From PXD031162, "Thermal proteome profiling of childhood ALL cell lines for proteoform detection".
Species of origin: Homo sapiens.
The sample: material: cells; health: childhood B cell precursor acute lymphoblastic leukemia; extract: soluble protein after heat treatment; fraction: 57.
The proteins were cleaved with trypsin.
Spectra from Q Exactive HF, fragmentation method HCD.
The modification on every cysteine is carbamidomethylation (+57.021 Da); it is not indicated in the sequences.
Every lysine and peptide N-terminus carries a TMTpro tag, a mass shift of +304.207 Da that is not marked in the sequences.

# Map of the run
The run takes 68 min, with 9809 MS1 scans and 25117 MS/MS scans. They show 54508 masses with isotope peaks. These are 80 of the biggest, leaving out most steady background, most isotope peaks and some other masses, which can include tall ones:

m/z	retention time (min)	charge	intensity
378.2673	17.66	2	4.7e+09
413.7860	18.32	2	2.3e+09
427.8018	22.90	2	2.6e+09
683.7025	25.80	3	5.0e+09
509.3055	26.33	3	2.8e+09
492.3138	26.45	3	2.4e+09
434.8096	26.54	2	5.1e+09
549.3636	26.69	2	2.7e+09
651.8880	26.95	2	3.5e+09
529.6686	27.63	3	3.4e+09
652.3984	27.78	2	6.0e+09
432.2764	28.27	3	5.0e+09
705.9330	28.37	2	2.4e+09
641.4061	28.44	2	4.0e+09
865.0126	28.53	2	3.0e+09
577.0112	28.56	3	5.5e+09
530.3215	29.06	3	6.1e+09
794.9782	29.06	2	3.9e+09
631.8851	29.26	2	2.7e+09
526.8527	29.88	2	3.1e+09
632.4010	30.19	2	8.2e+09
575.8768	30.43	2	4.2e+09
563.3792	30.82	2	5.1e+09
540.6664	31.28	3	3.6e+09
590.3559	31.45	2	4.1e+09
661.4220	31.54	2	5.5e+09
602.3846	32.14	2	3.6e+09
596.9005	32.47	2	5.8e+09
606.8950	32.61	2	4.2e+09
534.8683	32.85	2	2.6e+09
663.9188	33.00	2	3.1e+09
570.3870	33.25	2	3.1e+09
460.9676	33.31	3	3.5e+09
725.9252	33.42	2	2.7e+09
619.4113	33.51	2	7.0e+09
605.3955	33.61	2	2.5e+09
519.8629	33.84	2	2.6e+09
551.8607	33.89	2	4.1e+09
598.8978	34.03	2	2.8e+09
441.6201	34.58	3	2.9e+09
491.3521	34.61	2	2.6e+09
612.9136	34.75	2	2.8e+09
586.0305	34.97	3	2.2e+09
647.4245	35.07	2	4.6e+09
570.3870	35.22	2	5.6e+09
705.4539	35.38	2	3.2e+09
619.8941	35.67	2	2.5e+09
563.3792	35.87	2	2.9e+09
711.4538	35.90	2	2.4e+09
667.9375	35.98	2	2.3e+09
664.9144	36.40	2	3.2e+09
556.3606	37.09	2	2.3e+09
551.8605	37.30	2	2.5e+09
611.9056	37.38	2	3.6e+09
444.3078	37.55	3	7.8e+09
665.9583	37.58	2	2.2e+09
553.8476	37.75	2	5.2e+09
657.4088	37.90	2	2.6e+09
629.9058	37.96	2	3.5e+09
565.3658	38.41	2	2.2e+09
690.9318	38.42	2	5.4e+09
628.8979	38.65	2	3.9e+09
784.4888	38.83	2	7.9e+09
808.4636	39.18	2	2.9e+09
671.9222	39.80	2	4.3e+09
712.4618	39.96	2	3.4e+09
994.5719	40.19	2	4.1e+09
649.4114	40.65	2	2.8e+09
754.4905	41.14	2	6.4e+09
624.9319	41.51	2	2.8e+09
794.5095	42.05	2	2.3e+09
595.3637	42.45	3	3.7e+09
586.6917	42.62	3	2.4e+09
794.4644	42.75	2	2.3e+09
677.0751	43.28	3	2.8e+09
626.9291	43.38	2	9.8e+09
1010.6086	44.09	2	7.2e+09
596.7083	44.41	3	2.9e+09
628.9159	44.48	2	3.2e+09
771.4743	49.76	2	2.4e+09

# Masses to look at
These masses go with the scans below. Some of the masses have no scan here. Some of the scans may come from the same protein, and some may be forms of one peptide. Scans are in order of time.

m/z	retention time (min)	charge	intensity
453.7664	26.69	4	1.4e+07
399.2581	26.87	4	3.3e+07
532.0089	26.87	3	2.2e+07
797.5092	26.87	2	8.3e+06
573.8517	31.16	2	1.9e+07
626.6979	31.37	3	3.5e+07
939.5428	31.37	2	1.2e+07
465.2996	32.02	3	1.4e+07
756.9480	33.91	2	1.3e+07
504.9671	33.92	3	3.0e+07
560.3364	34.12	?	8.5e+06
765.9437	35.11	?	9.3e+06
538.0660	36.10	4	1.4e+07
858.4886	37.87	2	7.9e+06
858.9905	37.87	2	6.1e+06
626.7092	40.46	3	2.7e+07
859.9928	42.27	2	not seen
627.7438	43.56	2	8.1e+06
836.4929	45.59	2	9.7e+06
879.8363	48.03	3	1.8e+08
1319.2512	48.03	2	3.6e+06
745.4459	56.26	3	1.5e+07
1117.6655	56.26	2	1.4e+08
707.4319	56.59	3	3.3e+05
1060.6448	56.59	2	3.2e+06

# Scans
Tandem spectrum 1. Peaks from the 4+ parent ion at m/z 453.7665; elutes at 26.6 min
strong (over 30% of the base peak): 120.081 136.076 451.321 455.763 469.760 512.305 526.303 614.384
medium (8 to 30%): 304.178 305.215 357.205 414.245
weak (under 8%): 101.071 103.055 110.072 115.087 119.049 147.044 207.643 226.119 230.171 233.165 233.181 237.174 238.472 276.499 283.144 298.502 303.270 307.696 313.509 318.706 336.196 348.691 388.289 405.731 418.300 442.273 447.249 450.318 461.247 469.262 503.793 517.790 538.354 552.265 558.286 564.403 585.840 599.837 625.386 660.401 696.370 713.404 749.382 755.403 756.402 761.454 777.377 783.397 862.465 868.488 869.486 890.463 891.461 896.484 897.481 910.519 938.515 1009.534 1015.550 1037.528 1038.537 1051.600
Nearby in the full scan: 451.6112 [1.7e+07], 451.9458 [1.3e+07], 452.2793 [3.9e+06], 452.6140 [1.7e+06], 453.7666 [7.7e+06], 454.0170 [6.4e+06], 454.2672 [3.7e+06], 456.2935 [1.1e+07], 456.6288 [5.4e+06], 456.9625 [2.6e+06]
Fragment assignments: 101.071 = Imm-Q | 110.072 = Imm-H | 120.081 = Imm-F | 136.076 = Imm-Y | 226.119 = PQ internal | 238.472 = b3+++ | 305.215 = whole tag | 307.696 = y2++ | 313.509 = b5+++ | 348.691 = b3-NH3++ | 357.205 = b3++ | 405.731 = b4++ | 442.273 = b1 | 451.321 = y1 | 461.247 = b5-NH3++ | 469.760 = b5++ | 517.790 = b6-NH3++ | 526.303 = b6++ | 599.837 = b7++ | 614.384 = y2 | 696.370 = b3-NH3 | 713.404 = b3 | 761.454 = y3 | 910.519 = a5 | 938.515 = b5 | 1051.600 = b6
Proposed peptide: HRDPQLFYK (very strong, 99%)
Protein: Vacuolar protein sorting-associated protein 18 homolog (VPS18, Q9P253)

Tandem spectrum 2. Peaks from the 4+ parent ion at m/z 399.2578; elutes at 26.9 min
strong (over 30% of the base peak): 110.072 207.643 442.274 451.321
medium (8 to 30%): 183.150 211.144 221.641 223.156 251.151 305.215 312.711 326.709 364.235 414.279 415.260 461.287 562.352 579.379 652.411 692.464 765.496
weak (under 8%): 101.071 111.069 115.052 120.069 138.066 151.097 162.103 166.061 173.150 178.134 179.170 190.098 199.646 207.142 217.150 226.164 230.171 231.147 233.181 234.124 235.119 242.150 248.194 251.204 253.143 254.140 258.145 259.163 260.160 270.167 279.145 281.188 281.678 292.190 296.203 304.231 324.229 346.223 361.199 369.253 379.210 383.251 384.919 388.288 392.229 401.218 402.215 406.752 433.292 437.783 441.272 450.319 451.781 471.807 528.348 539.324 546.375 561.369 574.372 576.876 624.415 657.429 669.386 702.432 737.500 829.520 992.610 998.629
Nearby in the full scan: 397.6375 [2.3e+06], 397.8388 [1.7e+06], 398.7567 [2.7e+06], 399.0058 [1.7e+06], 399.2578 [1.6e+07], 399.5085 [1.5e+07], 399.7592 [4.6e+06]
Fragment assignments: 101.071 = Imm-Q | 110.072 = Imm-H | 183.150 = PL-CO internal | 211.144 = PL internal | 221.641 = b1++ | 223.156 = LH-CO internal | 226.164 = y1++ | 242.150 = IQ internal | 251.151 = LH internal | 270.167 = b2++ | 281.678 = y2-NH3++ | 305.215 = whole tag | 324.229 = PLL internal | 326.709 = b3++ | 364.235 = LLH internal | 379.210 = HIQ internal | 383.251 = b4++ | 384.919 = y7+++ | 406.752 = y4-NH3++ | 414.279 = a1 | 415.260 = y4++ | 442.274 = b1 | 451.321 = y1 | 451.781 = b5++ | 461.287 = PLLH internal | 471.807 = y5++ | 528.348 = y6++ | 539.324 = b2 | 561.369 = y2-H2O | 562.352 = y2-NH3 | 574.372 = PLLHI internal | 576.876 = y7++ | 579.379 = y2 | 624.415 = a3 | 652.411 = b3 | 692.464 = y3 | 702.432 = PLLHIQ internal | 737.500 = a4 | 765.496 = b4 | 829.520 = y4
Proposed peptide: HPLLHIQK (very strong, 99%)
Protein: Endoplasmic reticulum resident protein 44 (ERP44, Q9BS26)

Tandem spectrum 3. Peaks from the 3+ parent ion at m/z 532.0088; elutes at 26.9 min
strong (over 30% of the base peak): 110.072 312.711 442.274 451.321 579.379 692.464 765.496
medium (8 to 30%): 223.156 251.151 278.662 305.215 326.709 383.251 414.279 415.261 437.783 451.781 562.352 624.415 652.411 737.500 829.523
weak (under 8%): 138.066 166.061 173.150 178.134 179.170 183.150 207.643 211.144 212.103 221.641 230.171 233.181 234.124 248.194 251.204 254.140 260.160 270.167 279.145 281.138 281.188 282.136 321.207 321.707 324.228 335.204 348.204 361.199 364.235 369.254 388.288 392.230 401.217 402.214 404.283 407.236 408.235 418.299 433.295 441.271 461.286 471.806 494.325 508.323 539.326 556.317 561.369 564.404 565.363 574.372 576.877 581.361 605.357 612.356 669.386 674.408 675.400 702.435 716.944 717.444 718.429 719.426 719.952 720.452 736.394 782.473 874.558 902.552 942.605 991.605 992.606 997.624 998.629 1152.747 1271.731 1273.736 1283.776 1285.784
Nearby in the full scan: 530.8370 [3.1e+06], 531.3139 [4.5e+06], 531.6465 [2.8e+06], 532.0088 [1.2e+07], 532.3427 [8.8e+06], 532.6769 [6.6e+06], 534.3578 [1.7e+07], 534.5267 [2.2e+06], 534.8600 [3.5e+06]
Same neutral mass as scan 2, at another charge and at about the same time. Shared peaks include scan 2's b5++, y1, y2, y3, y4, y4++, y5++ and y7++.
Fragment assignments: 110.072 = Imm-H | 183.150 = PL-CO internal | 211.144 = PL internal | 221.641 = b1++ | 223.156 = LH-CO internal | 251.151 = LH internal | 270.167 = b2++ | 305.215 = whole tag | 324.228 = PLL internal | 326.709 = b3++ | 364.235 = LLH internal | 383.251 = b4++ | 414.279 = a1 | 415.261 = y4++ | 442.274 = b1 | 451.321 = y1 | 451.781 = b5++ | 461.286 = PLLH internal | 471.806 = y5++ | 508.323 = b6++ | 539.326 = b2 | 561.369 = y2-H2O | 562.352 = y2-NH3 | 574.372 = PLLHI internal | 576.877 = y7++ | 579.379 = y2 | 624.415 = a3 | 652.411 = b3 | 692.464 = y3 | 702.435 = PLLHIQ internal | 737.500 = a4 | 765.496 = b4 | 829.523 = y4 | 874.558 = a5 | 902.552 = b5 | 942.605 = y5 | 997.624 = b6-H2O | 1152.747 = y7
Proposed peptide: HPLLHIQK (very strong, 99%)
Protein: Endoplasmic reticulum resident protein 44 (ERP44, Q9BS26)

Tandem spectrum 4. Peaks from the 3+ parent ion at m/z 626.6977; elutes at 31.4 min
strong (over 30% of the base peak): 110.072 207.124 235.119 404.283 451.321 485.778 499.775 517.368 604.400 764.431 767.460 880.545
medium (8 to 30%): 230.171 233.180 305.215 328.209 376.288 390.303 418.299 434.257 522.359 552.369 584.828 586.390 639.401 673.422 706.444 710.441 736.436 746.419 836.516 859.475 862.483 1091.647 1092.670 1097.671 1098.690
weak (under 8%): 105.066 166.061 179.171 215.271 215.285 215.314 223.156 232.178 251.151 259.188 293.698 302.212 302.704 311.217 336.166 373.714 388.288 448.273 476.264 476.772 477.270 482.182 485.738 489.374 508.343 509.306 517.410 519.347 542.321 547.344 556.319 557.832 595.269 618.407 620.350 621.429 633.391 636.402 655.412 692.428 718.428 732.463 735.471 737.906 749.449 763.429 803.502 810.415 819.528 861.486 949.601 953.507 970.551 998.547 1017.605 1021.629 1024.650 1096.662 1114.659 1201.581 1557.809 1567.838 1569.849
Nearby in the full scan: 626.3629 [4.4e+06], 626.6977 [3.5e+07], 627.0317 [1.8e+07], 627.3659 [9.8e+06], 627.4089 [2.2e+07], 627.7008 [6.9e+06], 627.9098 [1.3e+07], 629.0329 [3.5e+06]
Fragment assignments: 110.072 = Imm-H | 207.124 = PH-CO internal | 223.156 = HL-CO internal | 235.119 = PH internal | 251.151 = HL internal | 305.215 = whole tag | 376.288 = a1 | 404.283 = b1 | 451.321 = y1 | 476.264 = PHLGA internal | 482.182 = SCPH internal | 489.374 = a2 | 499.775 = b6++ | 509.306 = y7++ | 517.368 = b2 | 552.369 = y2 | 556.319 = b7++ | 557.832 = y8++ | 584.828 = b8++ | 586.390 = b3-H2O | 604.400 = b3 | 620.350 = b9++ | 639.401 = y3 | 692.428 = y4-H2O | 710.441 = y4 | 736.436 = a4 | 737.906 = y11++ | 746.419 = b4-H2O | 749.449 = y5-H2O | 764.431 = b4 | 767.460 = y5 | 861.486 = b5 | 880.545 = y6 | 970.551 = a6 | 998.547 = b6 | 1017.605 = y7 | 1114.659 = y8
Proposed peptide: VISCPHLGASTK (very strong, 99%)
Protein: D-3-phosphoglycerate dehydrogenase (PHGDH, O43175)

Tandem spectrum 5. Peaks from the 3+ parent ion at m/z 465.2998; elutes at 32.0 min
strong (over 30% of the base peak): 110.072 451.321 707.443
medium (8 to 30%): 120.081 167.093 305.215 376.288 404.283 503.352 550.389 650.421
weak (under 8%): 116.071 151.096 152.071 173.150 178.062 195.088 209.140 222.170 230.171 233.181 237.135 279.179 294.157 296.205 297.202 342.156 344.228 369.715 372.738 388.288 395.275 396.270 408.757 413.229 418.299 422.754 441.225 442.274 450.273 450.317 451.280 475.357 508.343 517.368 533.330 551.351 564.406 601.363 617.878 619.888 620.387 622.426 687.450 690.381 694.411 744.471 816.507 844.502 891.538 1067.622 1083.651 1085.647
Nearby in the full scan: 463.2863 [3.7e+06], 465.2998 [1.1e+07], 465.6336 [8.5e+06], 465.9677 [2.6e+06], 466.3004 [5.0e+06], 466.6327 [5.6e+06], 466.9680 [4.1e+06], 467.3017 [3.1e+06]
Fragment assignments: 110.072 = Imm-H | 120.081 = Imm-F | 167.093 = GH-CO internal | 195.088 = GH internal | 209.140 = HV-CO internal | 237.135 = HV internal | 294.157 = GHV internal | 305.215 = whole tag | 342.156 = FGH internal | 344.228 = y3++ | 372.738 = y4++ | 376.288 = a1 | 404.283 = b1 | 422.754 = b5++ | 441.225 = VFGH internal | 451.321 = y1 | 475.357 = a2 | 503.352 = b2 | 550.389 = y2 | 622.426 = a3 | 650.421 = b3 | 687.450 = y3 | 707.443 = b4 | 744.471 = y4 | 816.507 = a5 | 844.502 = b5 | 891.538 = y5
Proposed peptide: VVFGHVK (very strong, 99%)
Protein: Peptidyl-prolyl cis-trans isomerase F, mitochondrial (PPIF, P30405)

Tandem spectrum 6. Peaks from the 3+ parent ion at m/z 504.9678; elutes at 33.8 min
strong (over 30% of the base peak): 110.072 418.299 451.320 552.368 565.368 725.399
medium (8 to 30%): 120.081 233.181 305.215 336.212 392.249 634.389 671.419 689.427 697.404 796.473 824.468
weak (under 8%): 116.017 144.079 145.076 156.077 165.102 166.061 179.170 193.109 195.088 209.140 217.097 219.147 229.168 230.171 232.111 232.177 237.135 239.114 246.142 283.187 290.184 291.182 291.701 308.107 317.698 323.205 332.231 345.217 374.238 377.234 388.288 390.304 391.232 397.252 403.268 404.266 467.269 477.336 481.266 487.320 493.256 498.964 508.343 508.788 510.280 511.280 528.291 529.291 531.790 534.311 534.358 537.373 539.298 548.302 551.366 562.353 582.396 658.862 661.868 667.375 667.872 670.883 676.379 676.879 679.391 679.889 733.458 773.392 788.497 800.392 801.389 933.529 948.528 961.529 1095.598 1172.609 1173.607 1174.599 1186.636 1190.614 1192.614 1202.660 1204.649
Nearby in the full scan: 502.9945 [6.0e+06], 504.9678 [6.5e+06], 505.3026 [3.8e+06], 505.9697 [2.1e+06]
Fragment assignments: 110.072 = Imm-H | 120.081 = Imm-F | 209.140 = VH-CO internal | 237.135 = VH internal | 239.114 = HT internal | 305.215 = whole tag | 308.107 = FC internal | 336.212 = y3-H2O++ | 345.217 = y3++ | 390.304 = a1 | 418.299 = b1 | 451.320 = y1 | 481.266 = b5++ | 498.964 = p-H2O+++ | 531.790 = b6++ | 534.358 = y2-H2O | 537.373 = a2 | 539.298 = y6-H2O++ | 548.302 = y6++ | 552.368 = y2 | 565.368 = b2 | 671.419 = y3-H2O | 689.427 = y3 | 697.404 = a3 | 725.399 = b3 | 788.497 = y4 | 796.473 = a4 | 824.468 = b4 | 933.529 = a5 | 948.528 = y5 | 961.529 = b5 | 1095.598 = y6
Proposed peptide: LFCVHTK (very strong, 99%)
Protein: Enhancer of mRNA-decapping protein 4 (EDC4, Q6P2E9)

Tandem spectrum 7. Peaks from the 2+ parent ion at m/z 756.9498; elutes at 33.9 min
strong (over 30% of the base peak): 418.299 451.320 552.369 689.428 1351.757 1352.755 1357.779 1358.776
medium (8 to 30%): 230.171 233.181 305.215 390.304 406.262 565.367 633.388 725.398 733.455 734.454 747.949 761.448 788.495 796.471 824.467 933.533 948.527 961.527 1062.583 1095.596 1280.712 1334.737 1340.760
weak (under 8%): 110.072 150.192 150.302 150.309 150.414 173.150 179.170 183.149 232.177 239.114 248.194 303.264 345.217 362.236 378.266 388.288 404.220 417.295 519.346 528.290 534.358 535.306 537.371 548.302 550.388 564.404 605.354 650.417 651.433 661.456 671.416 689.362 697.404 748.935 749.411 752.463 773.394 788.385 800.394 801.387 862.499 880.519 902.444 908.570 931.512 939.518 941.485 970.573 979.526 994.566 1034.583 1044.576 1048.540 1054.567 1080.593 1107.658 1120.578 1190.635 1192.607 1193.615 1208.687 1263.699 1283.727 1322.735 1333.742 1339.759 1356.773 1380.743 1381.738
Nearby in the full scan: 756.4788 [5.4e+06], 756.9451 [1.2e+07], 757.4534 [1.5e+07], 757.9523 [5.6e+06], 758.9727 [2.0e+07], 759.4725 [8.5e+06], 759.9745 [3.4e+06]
The same neutral mass as scan 6, at another charge and at about the same time. Recurring here: that scan's b5, y1, y2, y3, y4, y5, y6 and y6++.
Fragment assignments: 110.072 = Imm-H | 305.215 = whole tag | 390.304 = a1 | 418.299 = b1 | 451.320 = y1 | 534.358 = y2-H2O | 537.371 = a2 | 548.302 = y6++ | 552.369 = y2 | 565.367 = b2 | 671.416 = y3-H2O | 689.428 = y3 | 697.404 = a3 | 725.398 = b3 | 747.949 = p-H2O++ | 788.495 = y4 | 796.471 = a4 | 824.467 = b4 | 933.533 = a5 | 948.527 = y5 | 961.527 = b5 | 1034.583 = a6 | 1062.583 = b6 | 1095.596 = y6
Proposed peptide: LFCVHTK (very strong, 98%)
Protein: Enhancer of mRNA-decapping protein 4 (EDC4, Q6P2E9)

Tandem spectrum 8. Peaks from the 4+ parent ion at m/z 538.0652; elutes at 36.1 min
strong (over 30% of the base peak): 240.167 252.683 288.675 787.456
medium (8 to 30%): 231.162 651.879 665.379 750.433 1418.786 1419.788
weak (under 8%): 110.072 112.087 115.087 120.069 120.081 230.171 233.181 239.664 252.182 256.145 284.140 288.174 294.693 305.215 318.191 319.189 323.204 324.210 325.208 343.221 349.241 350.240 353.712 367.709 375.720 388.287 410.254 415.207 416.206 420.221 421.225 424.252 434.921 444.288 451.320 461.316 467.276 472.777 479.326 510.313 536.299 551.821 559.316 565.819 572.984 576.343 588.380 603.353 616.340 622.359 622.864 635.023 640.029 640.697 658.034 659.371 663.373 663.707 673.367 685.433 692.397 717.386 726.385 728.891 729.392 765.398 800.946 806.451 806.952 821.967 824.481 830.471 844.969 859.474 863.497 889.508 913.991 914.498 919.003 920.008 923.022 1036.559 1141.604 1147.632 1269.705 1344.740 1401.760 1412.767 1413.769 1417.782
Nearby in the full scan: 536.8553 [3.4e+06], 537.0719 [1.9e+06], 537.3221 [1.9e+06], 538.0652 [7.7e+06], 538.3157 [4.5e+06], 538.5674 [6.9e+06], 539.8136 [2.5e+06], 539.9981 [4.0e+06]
Fragment assignments: 112.087 = Imm-R-NH3 | 231.162 = b1++ | 256.145 = PW-CO internal | 284.140 = PW internal | 288.675 = b2++ | 305.215 = whole tag | 318.191 = y3-H2O++ | 367.709 = b4++ | 375.720 = y4++ | 424.252 = b5++ | 434.921 = y8+++ | 451.320 = y1 | 461.316 = b1 | 467.276 = b9+++ | 472.777 = b6++ | 510.313 = y6++ | 559.316 = b2-NH3 | 565.819 = b7++ | 576.343 = b2 | 603.353 = y7++ | 616.340 = b3-NH3 | 622.359 = b8++ | 622.864 = b8++ isotope | 651.879 = y8++ | 717.386 = b4-NH3 | 750.433 = y4 | 787.456 = y11++ | 806.451 = b11++ | 806.952 = b11++ isotope | 830.471 = b5-NH3 | 844.969 = y12++ | 889.508 = y5-NH3
Proposed peptide: RN[Deamidated]GTLPWLRPDSK (very strong, 99%)
Protein: S-adenosylmethionine synthase isoform type-2 (MAT2A, P31153)

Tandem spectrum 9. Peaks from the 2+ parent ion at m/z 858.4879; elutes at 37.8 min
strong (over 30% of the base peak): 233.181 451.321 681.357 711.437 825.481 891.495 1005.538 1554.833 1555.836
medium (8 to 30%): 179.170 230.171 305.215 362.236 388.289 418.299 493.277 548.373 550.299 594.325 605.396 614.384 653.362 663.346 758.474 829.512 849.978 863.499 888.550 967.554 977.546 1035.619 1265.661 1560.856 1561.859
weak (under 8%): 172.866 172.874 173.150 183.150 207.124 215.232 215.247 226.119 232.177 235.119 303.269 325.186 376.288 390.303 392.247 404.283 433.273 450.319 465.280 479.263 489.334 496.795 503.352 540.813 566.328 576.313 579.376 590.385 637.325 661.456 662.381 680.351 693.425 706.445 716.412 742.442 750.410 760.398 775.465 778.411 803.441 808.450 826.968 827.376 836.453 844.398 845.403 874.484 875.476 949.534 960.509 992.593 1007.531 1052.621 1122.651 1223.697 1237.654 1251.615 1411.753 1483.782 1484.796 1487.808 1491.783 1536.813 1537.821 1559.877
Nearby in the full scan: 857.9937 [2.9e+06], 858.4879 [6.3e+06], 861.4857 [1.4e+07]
Fragment assignments: 305.215 = whole tag | 325.186 = PIN internal | 362.236 = b1 | 451.321 = y1 | 465.280 = a2 | 493.277 = b2 | 566.328 = a3 | 576.313 = b3-H2O | 594.325 = b3 | 614.384 = y2 | 653.362 = a4 | 663.346 = b4-H2O | 681.357 = b4 | 693.425 = y3-H2O | 711.437 = y3 | 750.410 = a5 | 760.398 = b5-H2O | 778.411 = b5 | 808.450 = y4-NH3 | 825.481 = y4 | 849.978 = p-NH3++ | 863.499 = a6 | 891.495 = b6 | 977.546 = a7 | 1005.538 = b7 | 1035.619 = y6 | 1122.651 = y7 | 1223.697 = y8 | 1237.654 = a9 | 1265.661 = b9
Proposed peptide: GMTSPINPYK (very strong, 99%)
Protein: Zinc finger E-box-binding homeobox 2 (ZEB2, O60315)

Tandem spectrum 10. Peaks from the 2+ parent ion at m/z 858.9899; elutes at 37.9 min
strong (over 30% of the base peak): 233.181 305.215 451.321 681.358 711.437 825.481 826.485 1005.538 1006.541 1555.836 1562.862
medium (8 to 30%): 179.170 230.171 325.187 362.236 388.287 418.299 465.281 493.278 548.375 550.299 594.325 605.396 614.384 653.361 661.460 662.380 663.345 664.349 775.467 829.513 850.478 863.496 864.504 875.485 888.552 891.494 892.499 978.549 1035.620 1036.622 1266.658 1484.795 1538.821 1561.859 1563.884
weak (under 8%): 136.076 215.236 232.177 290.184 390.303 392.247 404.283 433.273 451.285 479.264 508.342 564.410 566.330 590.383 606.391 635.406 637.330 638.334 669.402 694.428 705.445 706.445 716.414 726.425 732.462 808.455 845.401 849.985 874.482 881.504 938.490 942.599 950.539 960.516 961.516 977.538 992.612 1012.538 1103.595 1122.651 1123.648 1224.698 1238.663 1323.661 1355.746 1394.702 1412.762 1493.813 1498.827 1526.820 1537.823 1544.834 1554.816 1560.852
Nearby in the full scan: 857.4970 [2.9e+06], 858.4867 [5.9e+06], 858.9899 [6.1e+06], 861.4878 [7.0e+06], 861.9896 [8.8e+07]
Fragment assignments: 136.076 = Imm-Y | 305.215 = whole tag | 325.187 = PIN internal | 362.236 = b1 | 451.321 = y1 | 465.281 = a2 | 493.278 = b2 | 566.330 = a3 | 594.325 = b3 | 614.384 = y2 | 653.361 = a4 | 663.345 = b4-H2O | 664.349 = b4-H2O isotope | 681.358 = b4 | 711.437 = y3 | 808.455 = y4-NH3 | 825.481 = y4 | 826.485 = y4 isotope | 863.496 = a6 | 864.504 = a6 isotope | 891.494 = b6 | 892.499 = b6 isotope | 977.538 = a7 | 978.549 = a7 isotope | 1005.538 = b7 | 1006.541 = b7 isotope | 1035.620 = y6 | 1036.622 = y6 isotope | 1122.651 = y7 | 1123.648 = y7 isotope
Proposed peptide: GMTSPINPYK as its M+1 isotope (very strong, 99%)
Protein: Zinc finger E-box-binding homeobox 2 (ZEB2, O60315)

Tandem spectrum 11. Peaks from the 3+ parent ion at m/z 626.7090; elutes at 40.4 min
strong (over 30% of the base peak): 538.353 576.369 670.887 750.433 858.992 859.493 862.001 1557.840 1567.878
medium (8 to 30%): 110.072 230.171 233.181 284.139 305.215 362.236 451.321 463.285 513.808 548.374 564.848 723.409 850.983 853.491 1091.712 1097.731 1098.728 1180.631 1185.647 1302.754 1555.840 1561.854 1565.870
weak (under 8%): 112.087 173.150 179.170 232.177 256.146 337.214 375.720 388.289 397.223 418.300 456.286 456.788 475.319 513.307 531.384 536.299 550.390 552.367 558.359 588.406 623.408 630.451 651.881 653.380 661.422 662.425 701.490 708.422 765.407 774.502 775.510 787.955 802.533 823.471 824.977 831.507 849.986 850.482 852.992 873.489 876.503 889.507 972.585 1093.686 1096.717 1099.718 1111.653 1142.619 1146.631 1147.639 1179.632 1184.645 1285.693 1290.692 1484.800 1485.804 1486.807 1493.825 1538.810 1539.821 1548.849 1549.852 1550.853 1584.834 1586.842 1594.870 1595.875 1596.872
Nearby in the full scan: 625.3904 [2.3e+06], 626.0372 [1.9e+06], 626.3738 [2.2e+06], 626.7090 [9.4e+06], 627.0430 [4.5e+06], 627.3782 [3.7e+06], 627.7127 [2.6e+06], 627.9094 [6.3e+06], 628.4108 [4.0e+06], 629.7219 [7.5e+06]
Against scan 8, this peptide measures about 271.13 Da lighter. The peaks in common include that scan's y1, y4, y4++ and y8++. Shifted by that mass, divided by the ion's charge: that scan's b11++ to 670.887 (b9++ here).
Fragment assignments: 112.087 = Imm-R-NH3 | 305.215 = whole tag | 362.236 = b1 | 375.720 = y4++ | 397.223 = LPW internal | 451.321 = y1 | 463.285 = b2 | 538.353 = y2 | 548.374 = a3 | 558.359 = b3-H2O | 564.848 = b7++ | 576.369 = b3 | 651.881 = y8++ | 653.380 = y3 | 670.887 = b9++ | 708.422 = y9++ | 750.433 = y4 | 765.407 = PWLRPD internal | 831.507 = a5 | 859.493 = b5 | 889.507 = y5-NH3 | 972.585 = b6 | 1111.653 = b7-NH3 | 1302.754 = y8
Proposed peptide: GTLPWLRPDSK (very strong, 99%)
Protein: S-adenosylmethionine synthase isoform type-2 (MAT2A, P31153)

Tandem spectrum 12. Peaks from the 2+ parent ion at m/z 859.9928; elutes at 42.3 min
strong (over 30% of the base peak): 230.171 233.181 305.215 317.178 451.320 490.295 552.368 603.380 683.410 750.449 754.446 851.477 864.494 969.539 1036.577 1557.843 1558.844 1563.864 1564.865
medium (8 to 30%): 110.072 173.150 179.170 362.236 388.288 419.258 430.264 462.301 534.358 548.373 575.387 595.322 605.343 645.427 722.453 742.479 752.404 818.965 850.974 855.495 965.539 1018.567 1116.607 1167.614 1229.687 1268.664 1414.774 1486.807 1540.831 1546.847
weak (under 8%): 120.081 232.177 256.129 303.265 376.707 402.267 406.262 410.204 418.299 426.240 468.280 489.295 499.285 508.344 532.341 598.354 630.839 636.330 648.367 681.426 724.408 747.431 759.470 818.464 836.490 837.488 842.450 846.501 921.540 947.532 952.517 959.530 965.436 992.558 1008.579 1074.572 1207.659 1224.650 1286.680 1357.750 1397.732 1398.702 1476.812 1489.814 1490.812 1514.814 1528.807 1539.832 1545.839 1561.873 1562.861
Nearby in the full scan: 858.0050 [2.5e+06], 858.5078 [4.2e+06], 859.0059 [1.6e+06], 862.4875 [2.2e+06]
Fragment assignments: 120.081 = Imm-F | 305.215 = whole tag | 362.236 = b1 | 419.258 = b2 | 451.320 = y1 | 462.301 = a3 | 490.295 = b3 | 534.358 = y2-H2O | 552.368 = y2 | 575.387 = a4 | 603.380 = b4 | 683.410 = y3 | 722.453 = a5 | 750.449 = b5 | 754.446 = y4 | 837.488 = y5-H2O | 851.477 = p-NH3++ | 855.495 = y5 | 864.494 = b6 | 947.532 = b7-H2O | 952.517 = y6-NH3 | 965.539 = b7 | 969.539 = y6 | 1008.579 = a8 | 1018.567 = b8-H2O | 1036.577 = b8 | 1116.607 = y7 | 1167.614 = b9 | 1229.687 = y8 | 1268.664 = b10 | 1357.750 = y10
Proposed peptide: GGALFNTAMTK (very strong, 99%)
Protein: DENN domain-containing protein 1B (DENND1B, Q6P3S1)

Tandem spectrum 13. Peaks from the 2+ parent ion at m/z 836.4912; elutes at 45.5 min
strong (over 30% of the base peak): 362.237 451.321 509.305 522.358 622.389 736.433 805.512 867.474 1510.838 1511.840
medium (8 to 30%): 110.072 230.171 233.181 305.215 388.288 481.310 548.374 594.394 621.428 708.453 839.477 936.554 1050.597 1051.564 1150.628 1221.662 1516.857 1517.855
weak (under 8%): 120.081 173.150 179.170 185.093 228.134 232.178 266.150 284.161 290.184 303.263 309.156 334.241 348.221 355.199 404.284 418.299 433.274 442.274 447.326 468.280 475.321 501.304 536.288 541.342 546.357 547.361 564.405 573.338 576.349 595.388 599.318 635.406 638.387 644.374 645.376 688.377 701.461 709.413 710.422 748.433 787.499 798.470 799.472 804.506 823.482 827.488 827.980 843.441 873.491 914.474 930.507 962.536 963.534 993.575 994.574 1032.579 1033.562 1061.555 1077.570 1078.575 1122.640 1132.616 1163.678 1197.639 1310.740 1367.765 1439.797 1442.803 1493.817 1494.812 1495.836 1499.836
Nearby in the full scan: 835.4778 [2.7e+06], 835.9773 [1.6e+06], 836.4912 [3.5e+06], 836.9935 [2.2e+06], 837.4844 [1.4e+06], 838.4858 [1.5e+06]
Fragment assignments: 120.081 = Imm-F | 185.093 = PS internal | 228.134 = IN internal | 266.150 = PSV-H2O internal | 284.161 = PSV internal | 305.215 = whole tag | 334.241 = a1 | 355.199 = PSVA internal | 362.237 = b1 | 451.321 = y1 | 481.310 = a2 | 509.305 = b2 | 522.358 = y2 | 573.338 = y8-H2O++ | 594.394 = a3 | 621.428 = y3 | 622.389 = b3 | 708.453 = y4 | 736.433 = b4 | 787.499 = y5-H2O | 805.512 = y5 | 827.488 = p-H2O++ | 827.980 = p-NH3++ | 839.477 = a5 | 867.474 = b5 | 936.554 = y6 | 1032.579 = y7-H2O | 1050.597 = y7 | 1051.564 = b7 | 1122.640 = a8 | 1132.616 = b8-H2O | 1150.628 = b8 | 1163.678 = y8 | 1221.662 = b9 | 1310.740 = y9
Proposed peptide: GFINMPSVAK (very strong, 99%)
Protein: PHD finger protein 3 (PHF3, Q92576)

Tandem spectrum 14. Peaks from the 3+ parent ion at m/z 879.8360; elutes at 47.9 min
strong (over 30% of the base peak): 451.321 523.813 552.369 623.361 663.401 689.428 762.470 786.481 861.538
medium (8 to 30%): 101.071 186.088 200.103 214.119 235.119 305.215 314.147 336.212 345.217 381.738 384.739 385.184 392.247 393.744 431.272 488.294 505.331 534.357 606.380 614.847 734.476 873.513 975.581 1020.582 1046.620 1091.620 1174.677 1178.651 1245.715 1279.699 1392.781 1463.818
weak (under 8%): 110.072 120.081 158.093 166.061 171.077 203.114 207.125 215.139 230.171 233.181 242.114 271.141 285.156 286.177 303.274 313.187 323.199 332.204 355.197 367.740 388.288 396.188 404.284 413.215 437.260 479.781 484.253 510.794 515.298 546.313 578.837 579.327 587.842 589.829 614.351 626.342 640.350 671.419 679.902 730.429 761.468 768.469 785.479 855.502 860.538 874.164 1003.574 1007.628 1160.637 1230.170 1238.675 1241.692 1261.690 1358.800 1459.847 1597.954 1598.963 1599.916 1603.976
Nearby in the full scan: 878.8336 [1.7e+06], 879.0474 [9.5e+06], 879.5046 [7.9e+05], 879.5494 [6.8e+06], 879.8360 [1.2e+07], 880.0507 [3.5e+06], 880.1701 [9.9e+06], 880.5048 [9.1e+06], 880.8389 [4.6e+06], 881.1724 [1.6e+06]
Fragment assignments: 101.071 = Imm-Q | 110.072 = Imm-H | 120.081 = Imm-F | 158.093 = NA-CO internal | 186.088 = NA internal | 200.103 = AQ internal | 207.125 = PH-CO internal | 214.119 = VN internal | 215.139 = LT internal | 235.119 = PH internal | 271.141 = AQA internal | 285.156 = VNA internal | 286.177 = ALT internal | 305.215 = whole tag | 313.187 = VVN internal | 314.147 = NAQ internal | 336.212 = y3-H2O++ | 345.217 = y3++ | 384.739 = y4-H2O++ | 385.184 = NAQA internal | 392.247 = b1 | 393.744 = y4++ | 413.215 = VNAQ internal | 437.260 = y5++ | 451.321 = y1 | 505.331 = b2 | 510.794 = y6++ | 534.357 = y2-H2O | 546.313 = y7++ | 552.369 = y2 | 589.829 = y8++ | 606.380 = b3 | 640.350 = y9++ | 663.401 = b4 | 671.419 = y3-H2O | 689.428 = y3 | 734.476 = a5 | 762.470 = b5 | 768.469 = y4-H2O | 786.481 = y4 | 855.502 = y5-H2O | 861.538 = b6 | 873.513 = y5 | 874.164 = p-NH3+++ | 975.581 = b7 | 1020.582 = y6 | 1046.620 = b8 | 1091.620 = y7 | 1160.637 = y8-H2O | 1174.677 = b9 | 1178.651 = y8 | 1245.715 = b10 | 1261.690 = y9-H2O | 1279.699 = y9 | 1358.800 = b11 | 1392.781 = y10 | 1459.847 = b12 | 1463.818 = y11 | 1599.916 = b14-H2O
Proposed peptide: SLTGVVNAQALTSAFSPHTK (very strong, 99%)
Protein: D-3-phosphoglycerate dehydrogenase (PHGDH, O43175)

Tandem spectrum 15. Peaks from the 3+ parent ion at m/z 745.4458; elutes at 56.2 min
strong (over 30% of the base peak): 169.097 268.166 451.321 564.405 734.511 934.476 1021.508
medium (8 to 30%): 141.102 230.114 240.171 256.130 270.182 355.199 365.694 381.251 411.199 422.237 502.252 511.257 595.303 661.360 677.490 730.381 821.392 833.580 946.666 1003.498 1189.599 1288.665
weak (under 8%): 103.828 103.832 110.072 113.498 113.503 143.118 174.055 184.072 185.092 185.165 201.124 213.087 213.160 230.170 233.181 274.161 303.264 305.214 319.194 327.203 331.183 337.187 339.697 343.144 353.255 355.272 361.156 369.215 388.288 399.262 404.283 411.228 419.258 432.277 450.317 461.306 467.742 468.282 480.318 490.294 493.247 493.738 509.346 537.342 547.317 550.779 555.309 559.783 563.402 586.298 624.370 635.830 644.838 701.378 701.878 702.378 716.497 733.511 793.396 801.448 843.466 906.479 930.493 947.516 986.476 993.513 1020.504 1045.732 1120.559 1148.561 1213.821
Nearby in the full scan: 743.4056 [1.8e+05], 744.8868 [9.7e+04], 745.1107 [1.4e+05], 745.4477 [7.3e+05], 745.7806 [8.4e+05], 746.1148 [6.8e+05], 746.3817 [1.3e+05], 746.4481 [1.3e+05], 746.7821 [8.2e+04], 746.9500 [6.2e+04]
Fragment assignments: 141.102 = PA-CO internal | 169.097 = PA internal | 185.092 = SP internal | 185.165 = VI-CO internal | 201.124 = LS internal | 213.160 = VI internal | 256.130 = SPA internal | 268.166 = PAV internal | 270.182 = IVG internal | 305.214 = whole tag | 343.144 = CLS-H2O internal | 355.199 = SPAV internal | 361.156 = CLS internal | 369.215 = LSPA internal | 381.251 = PAVI internal | 419.258 = b1 | 451.321 = y1 | 480.318 = PAVIV internal | 490.294 = b2 | 537.342 = PAVIVG internal | 547.317 = b3 | 564.405 = y2 | 661.360 = b4 | 677.490 = y3 | 716.497 = y4-H2O | 734.511 = y4 | 793.396 = a5 | 821.392 = b5 | 833.580 = y5 | 906.479 = a6 | 934.476 = b6 | 946.666 = y6 | 993.513 = a7 | 1003.498 = b7-H2O | 1021.508 = b7 | 1045.732 = y7 | 1189.599 = b9 | 1213.821 = y9 | 1288.665 = b10
Proposed peptide: NAGNCLSPAVIVGLLK (very strong, 99%)
Protein: D-3-phosphoglycerate dehydrogenase (PHGDH, O43175)

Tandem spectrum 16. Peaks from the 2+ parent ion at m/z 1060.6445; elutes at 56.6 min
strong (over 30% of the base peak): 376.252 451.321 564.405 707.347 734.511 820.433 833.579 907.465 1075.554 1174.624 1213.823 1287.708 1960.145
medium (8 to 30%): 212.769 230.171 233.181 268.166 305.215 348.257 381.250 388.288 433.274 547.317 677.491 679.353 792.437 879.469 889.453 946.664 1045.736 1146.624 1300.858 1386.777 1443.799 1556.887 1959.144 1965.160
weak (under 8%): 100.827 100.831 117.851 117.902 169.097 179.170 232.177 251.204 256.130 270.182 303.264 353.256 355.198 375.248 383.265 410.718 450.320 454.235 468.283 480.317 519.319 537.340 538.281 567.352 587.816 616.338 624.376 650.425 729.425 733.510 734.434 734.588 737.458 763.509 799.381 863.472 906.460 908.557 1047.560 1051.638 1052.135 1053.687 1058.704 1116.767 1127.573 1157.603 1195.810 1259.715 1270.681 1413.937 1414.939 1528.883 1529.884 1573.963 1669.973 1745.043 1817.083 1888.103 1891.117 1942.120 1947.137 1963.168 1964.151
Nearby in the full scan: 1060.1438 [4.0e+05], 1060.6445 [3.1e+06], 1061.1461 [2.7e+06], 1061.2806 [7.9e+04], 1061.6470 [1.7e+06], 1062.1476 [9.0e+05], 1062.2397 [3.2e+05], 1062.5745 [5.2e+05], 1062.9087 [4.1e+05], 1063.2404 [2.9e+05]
Compared with scan 15, the neutral mass is about 114.04 Da lighter. The peaks in common include that scan's y1, y2, y3, y4, y5, y6, y7 and y9. Moved by the same mass: that scan's b2 to 376.252 (b1 here), b3 to 433.274 (b2 here), b4 to 547.317 (b3 here), b5 to 707.347 (b4 here), b6 to 820.433 (b5 here).
Fragment assignments: 169.097 = PA internal | 256.130 = SPA internal | 268.166 = PAV internal | 270.182 = IVG internal | 305.215 = whole tag | 348.257 = a1 | 355.198 = SPAV internal | 376.252 = b1 | 381.250 = PAVI internal | 383.265 = AVIV internal | 433.274 = b2 | 451.321 = y1 | 480.317 = PAVIV internal | 519.319 = a3 | 537.340 = PAVIVG internal | 547.317 = b3 | 564.405 = y2 | 677.491 = y3 | 679.353 = a4 | 707.347 = b4 | 734.511 = y4 | 792.437 = a5 | 820.433 = b5 | 833.579 = y5 | 879.469 = a6 | 889.453 = b6-H2O | 907.465 = b6 | 946.664 = y6 | 1045.736 = y7 | 1047.560 = a8 | 1051.638 = p-H2O++ | 1052.135 = p-NH3++ | 1075.554 = b8 | 1116.767 = y8 | 1146.624 = a9 | 1157.603 = b9-NH3 | 1174.624 = b9 | 1213.823 = y9 | 1259.715 = a10 | 1270.681 = b10-NH3 | 1287.708 = b10 | 1300.858 = y10 | 1386.777 = b11 | 1413.937 = y11 | 1414.939 = y11 isotope | 1443.799 = b12 | 1528.883 = a13 | 1529.884 = a13 isotope | 1556.887 = b13 | 1573.963 = y12 | 1669.973 = b14 | 1745.043 = y14
Proposed peptide: AGNCLSPAVIVGLLK (very strong, 99%)
Protein: D-3-phosphoglycerate dehydrogenase (PHGDH, O43175)

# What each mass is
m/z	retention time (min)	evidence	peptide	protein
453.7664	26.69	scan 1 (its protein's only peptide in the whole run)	HRDPQLFYK	VPS18 (rests on one peptide)
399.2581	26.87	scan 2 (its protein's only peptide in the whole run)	HPLLHIQK	ERP44 (rests on one peptide)
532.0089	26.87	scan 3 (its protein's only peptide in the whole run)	HPLLHIQK	ERP44 (rests on one peptide)
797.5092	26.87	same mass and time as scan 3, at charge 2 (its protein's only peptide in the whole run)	HPLLHIQK	ERP44 (rests on one peptide)
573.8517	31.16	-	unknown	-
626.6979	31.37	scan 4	VISCPHLGASTK	PHGDH
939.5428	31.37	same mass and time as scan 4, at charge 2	VISCPHLGASTK	PHGDH
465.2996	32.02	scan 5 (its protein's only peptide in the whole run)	VVFGHVK	PPIF (rests on one peptide)
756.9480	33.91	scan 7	LFCVHTK	EDC4
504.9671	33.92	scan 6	LFCVHTK	EDC4
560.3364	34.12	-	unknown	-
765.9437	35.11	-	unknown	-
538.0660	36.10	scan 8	RN[Deamidated]GTLPWLRPDSK	MAT2A
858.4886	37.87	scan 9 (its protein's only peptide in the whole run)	GMTSPINPYK	ZEB2 (rests on one peptide)
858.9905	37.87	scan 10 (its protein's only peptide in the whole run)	GMTSPINPYK as its M+1 isotope	ZEB2 (rests on one peptide)
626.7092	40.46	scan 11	GTLPWLRPDSK	MAT2A
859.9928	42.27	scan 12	GGALFNTAMTK	DENND1B
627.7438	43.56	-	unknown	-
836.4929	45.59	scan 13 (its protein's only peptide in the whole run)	GFINMPSVAK	PHF3 (rests on one peptide)
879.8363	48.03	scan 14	SLTGVVNAQALTSAFSPHTK	PHGDH
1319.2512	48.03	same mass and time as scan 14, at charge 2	SLTGVVNAQALTSAFSPHTK	PHGDH
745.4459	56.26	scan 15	NAGNCLSPAVIVGLLK	PHGDH
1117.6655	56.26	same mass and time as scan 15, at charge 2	NAGNCLSPAVIVGLLK	PHGDH
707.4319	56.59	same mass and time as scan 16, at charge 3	AGNCLSPAVIVGLLK	PHGDH
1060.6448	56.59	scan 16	AGNCLSPAVIVGLLK	PHGDH

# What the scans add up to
- Scans 4, 14, 15 and 16: 4 peptides of D-3-phosphoglycerate dehydrogenase (PHGDH, O43175). These scans cover residues 278-289, 311-330 and 365-380 of its 533 residues.
- Scans 8 and 11: 2 peptides of S-adenosylmethionine synthase isoform type-2 (MAT2A, P31153). These scans cover residues 169-181 of its 395 residues.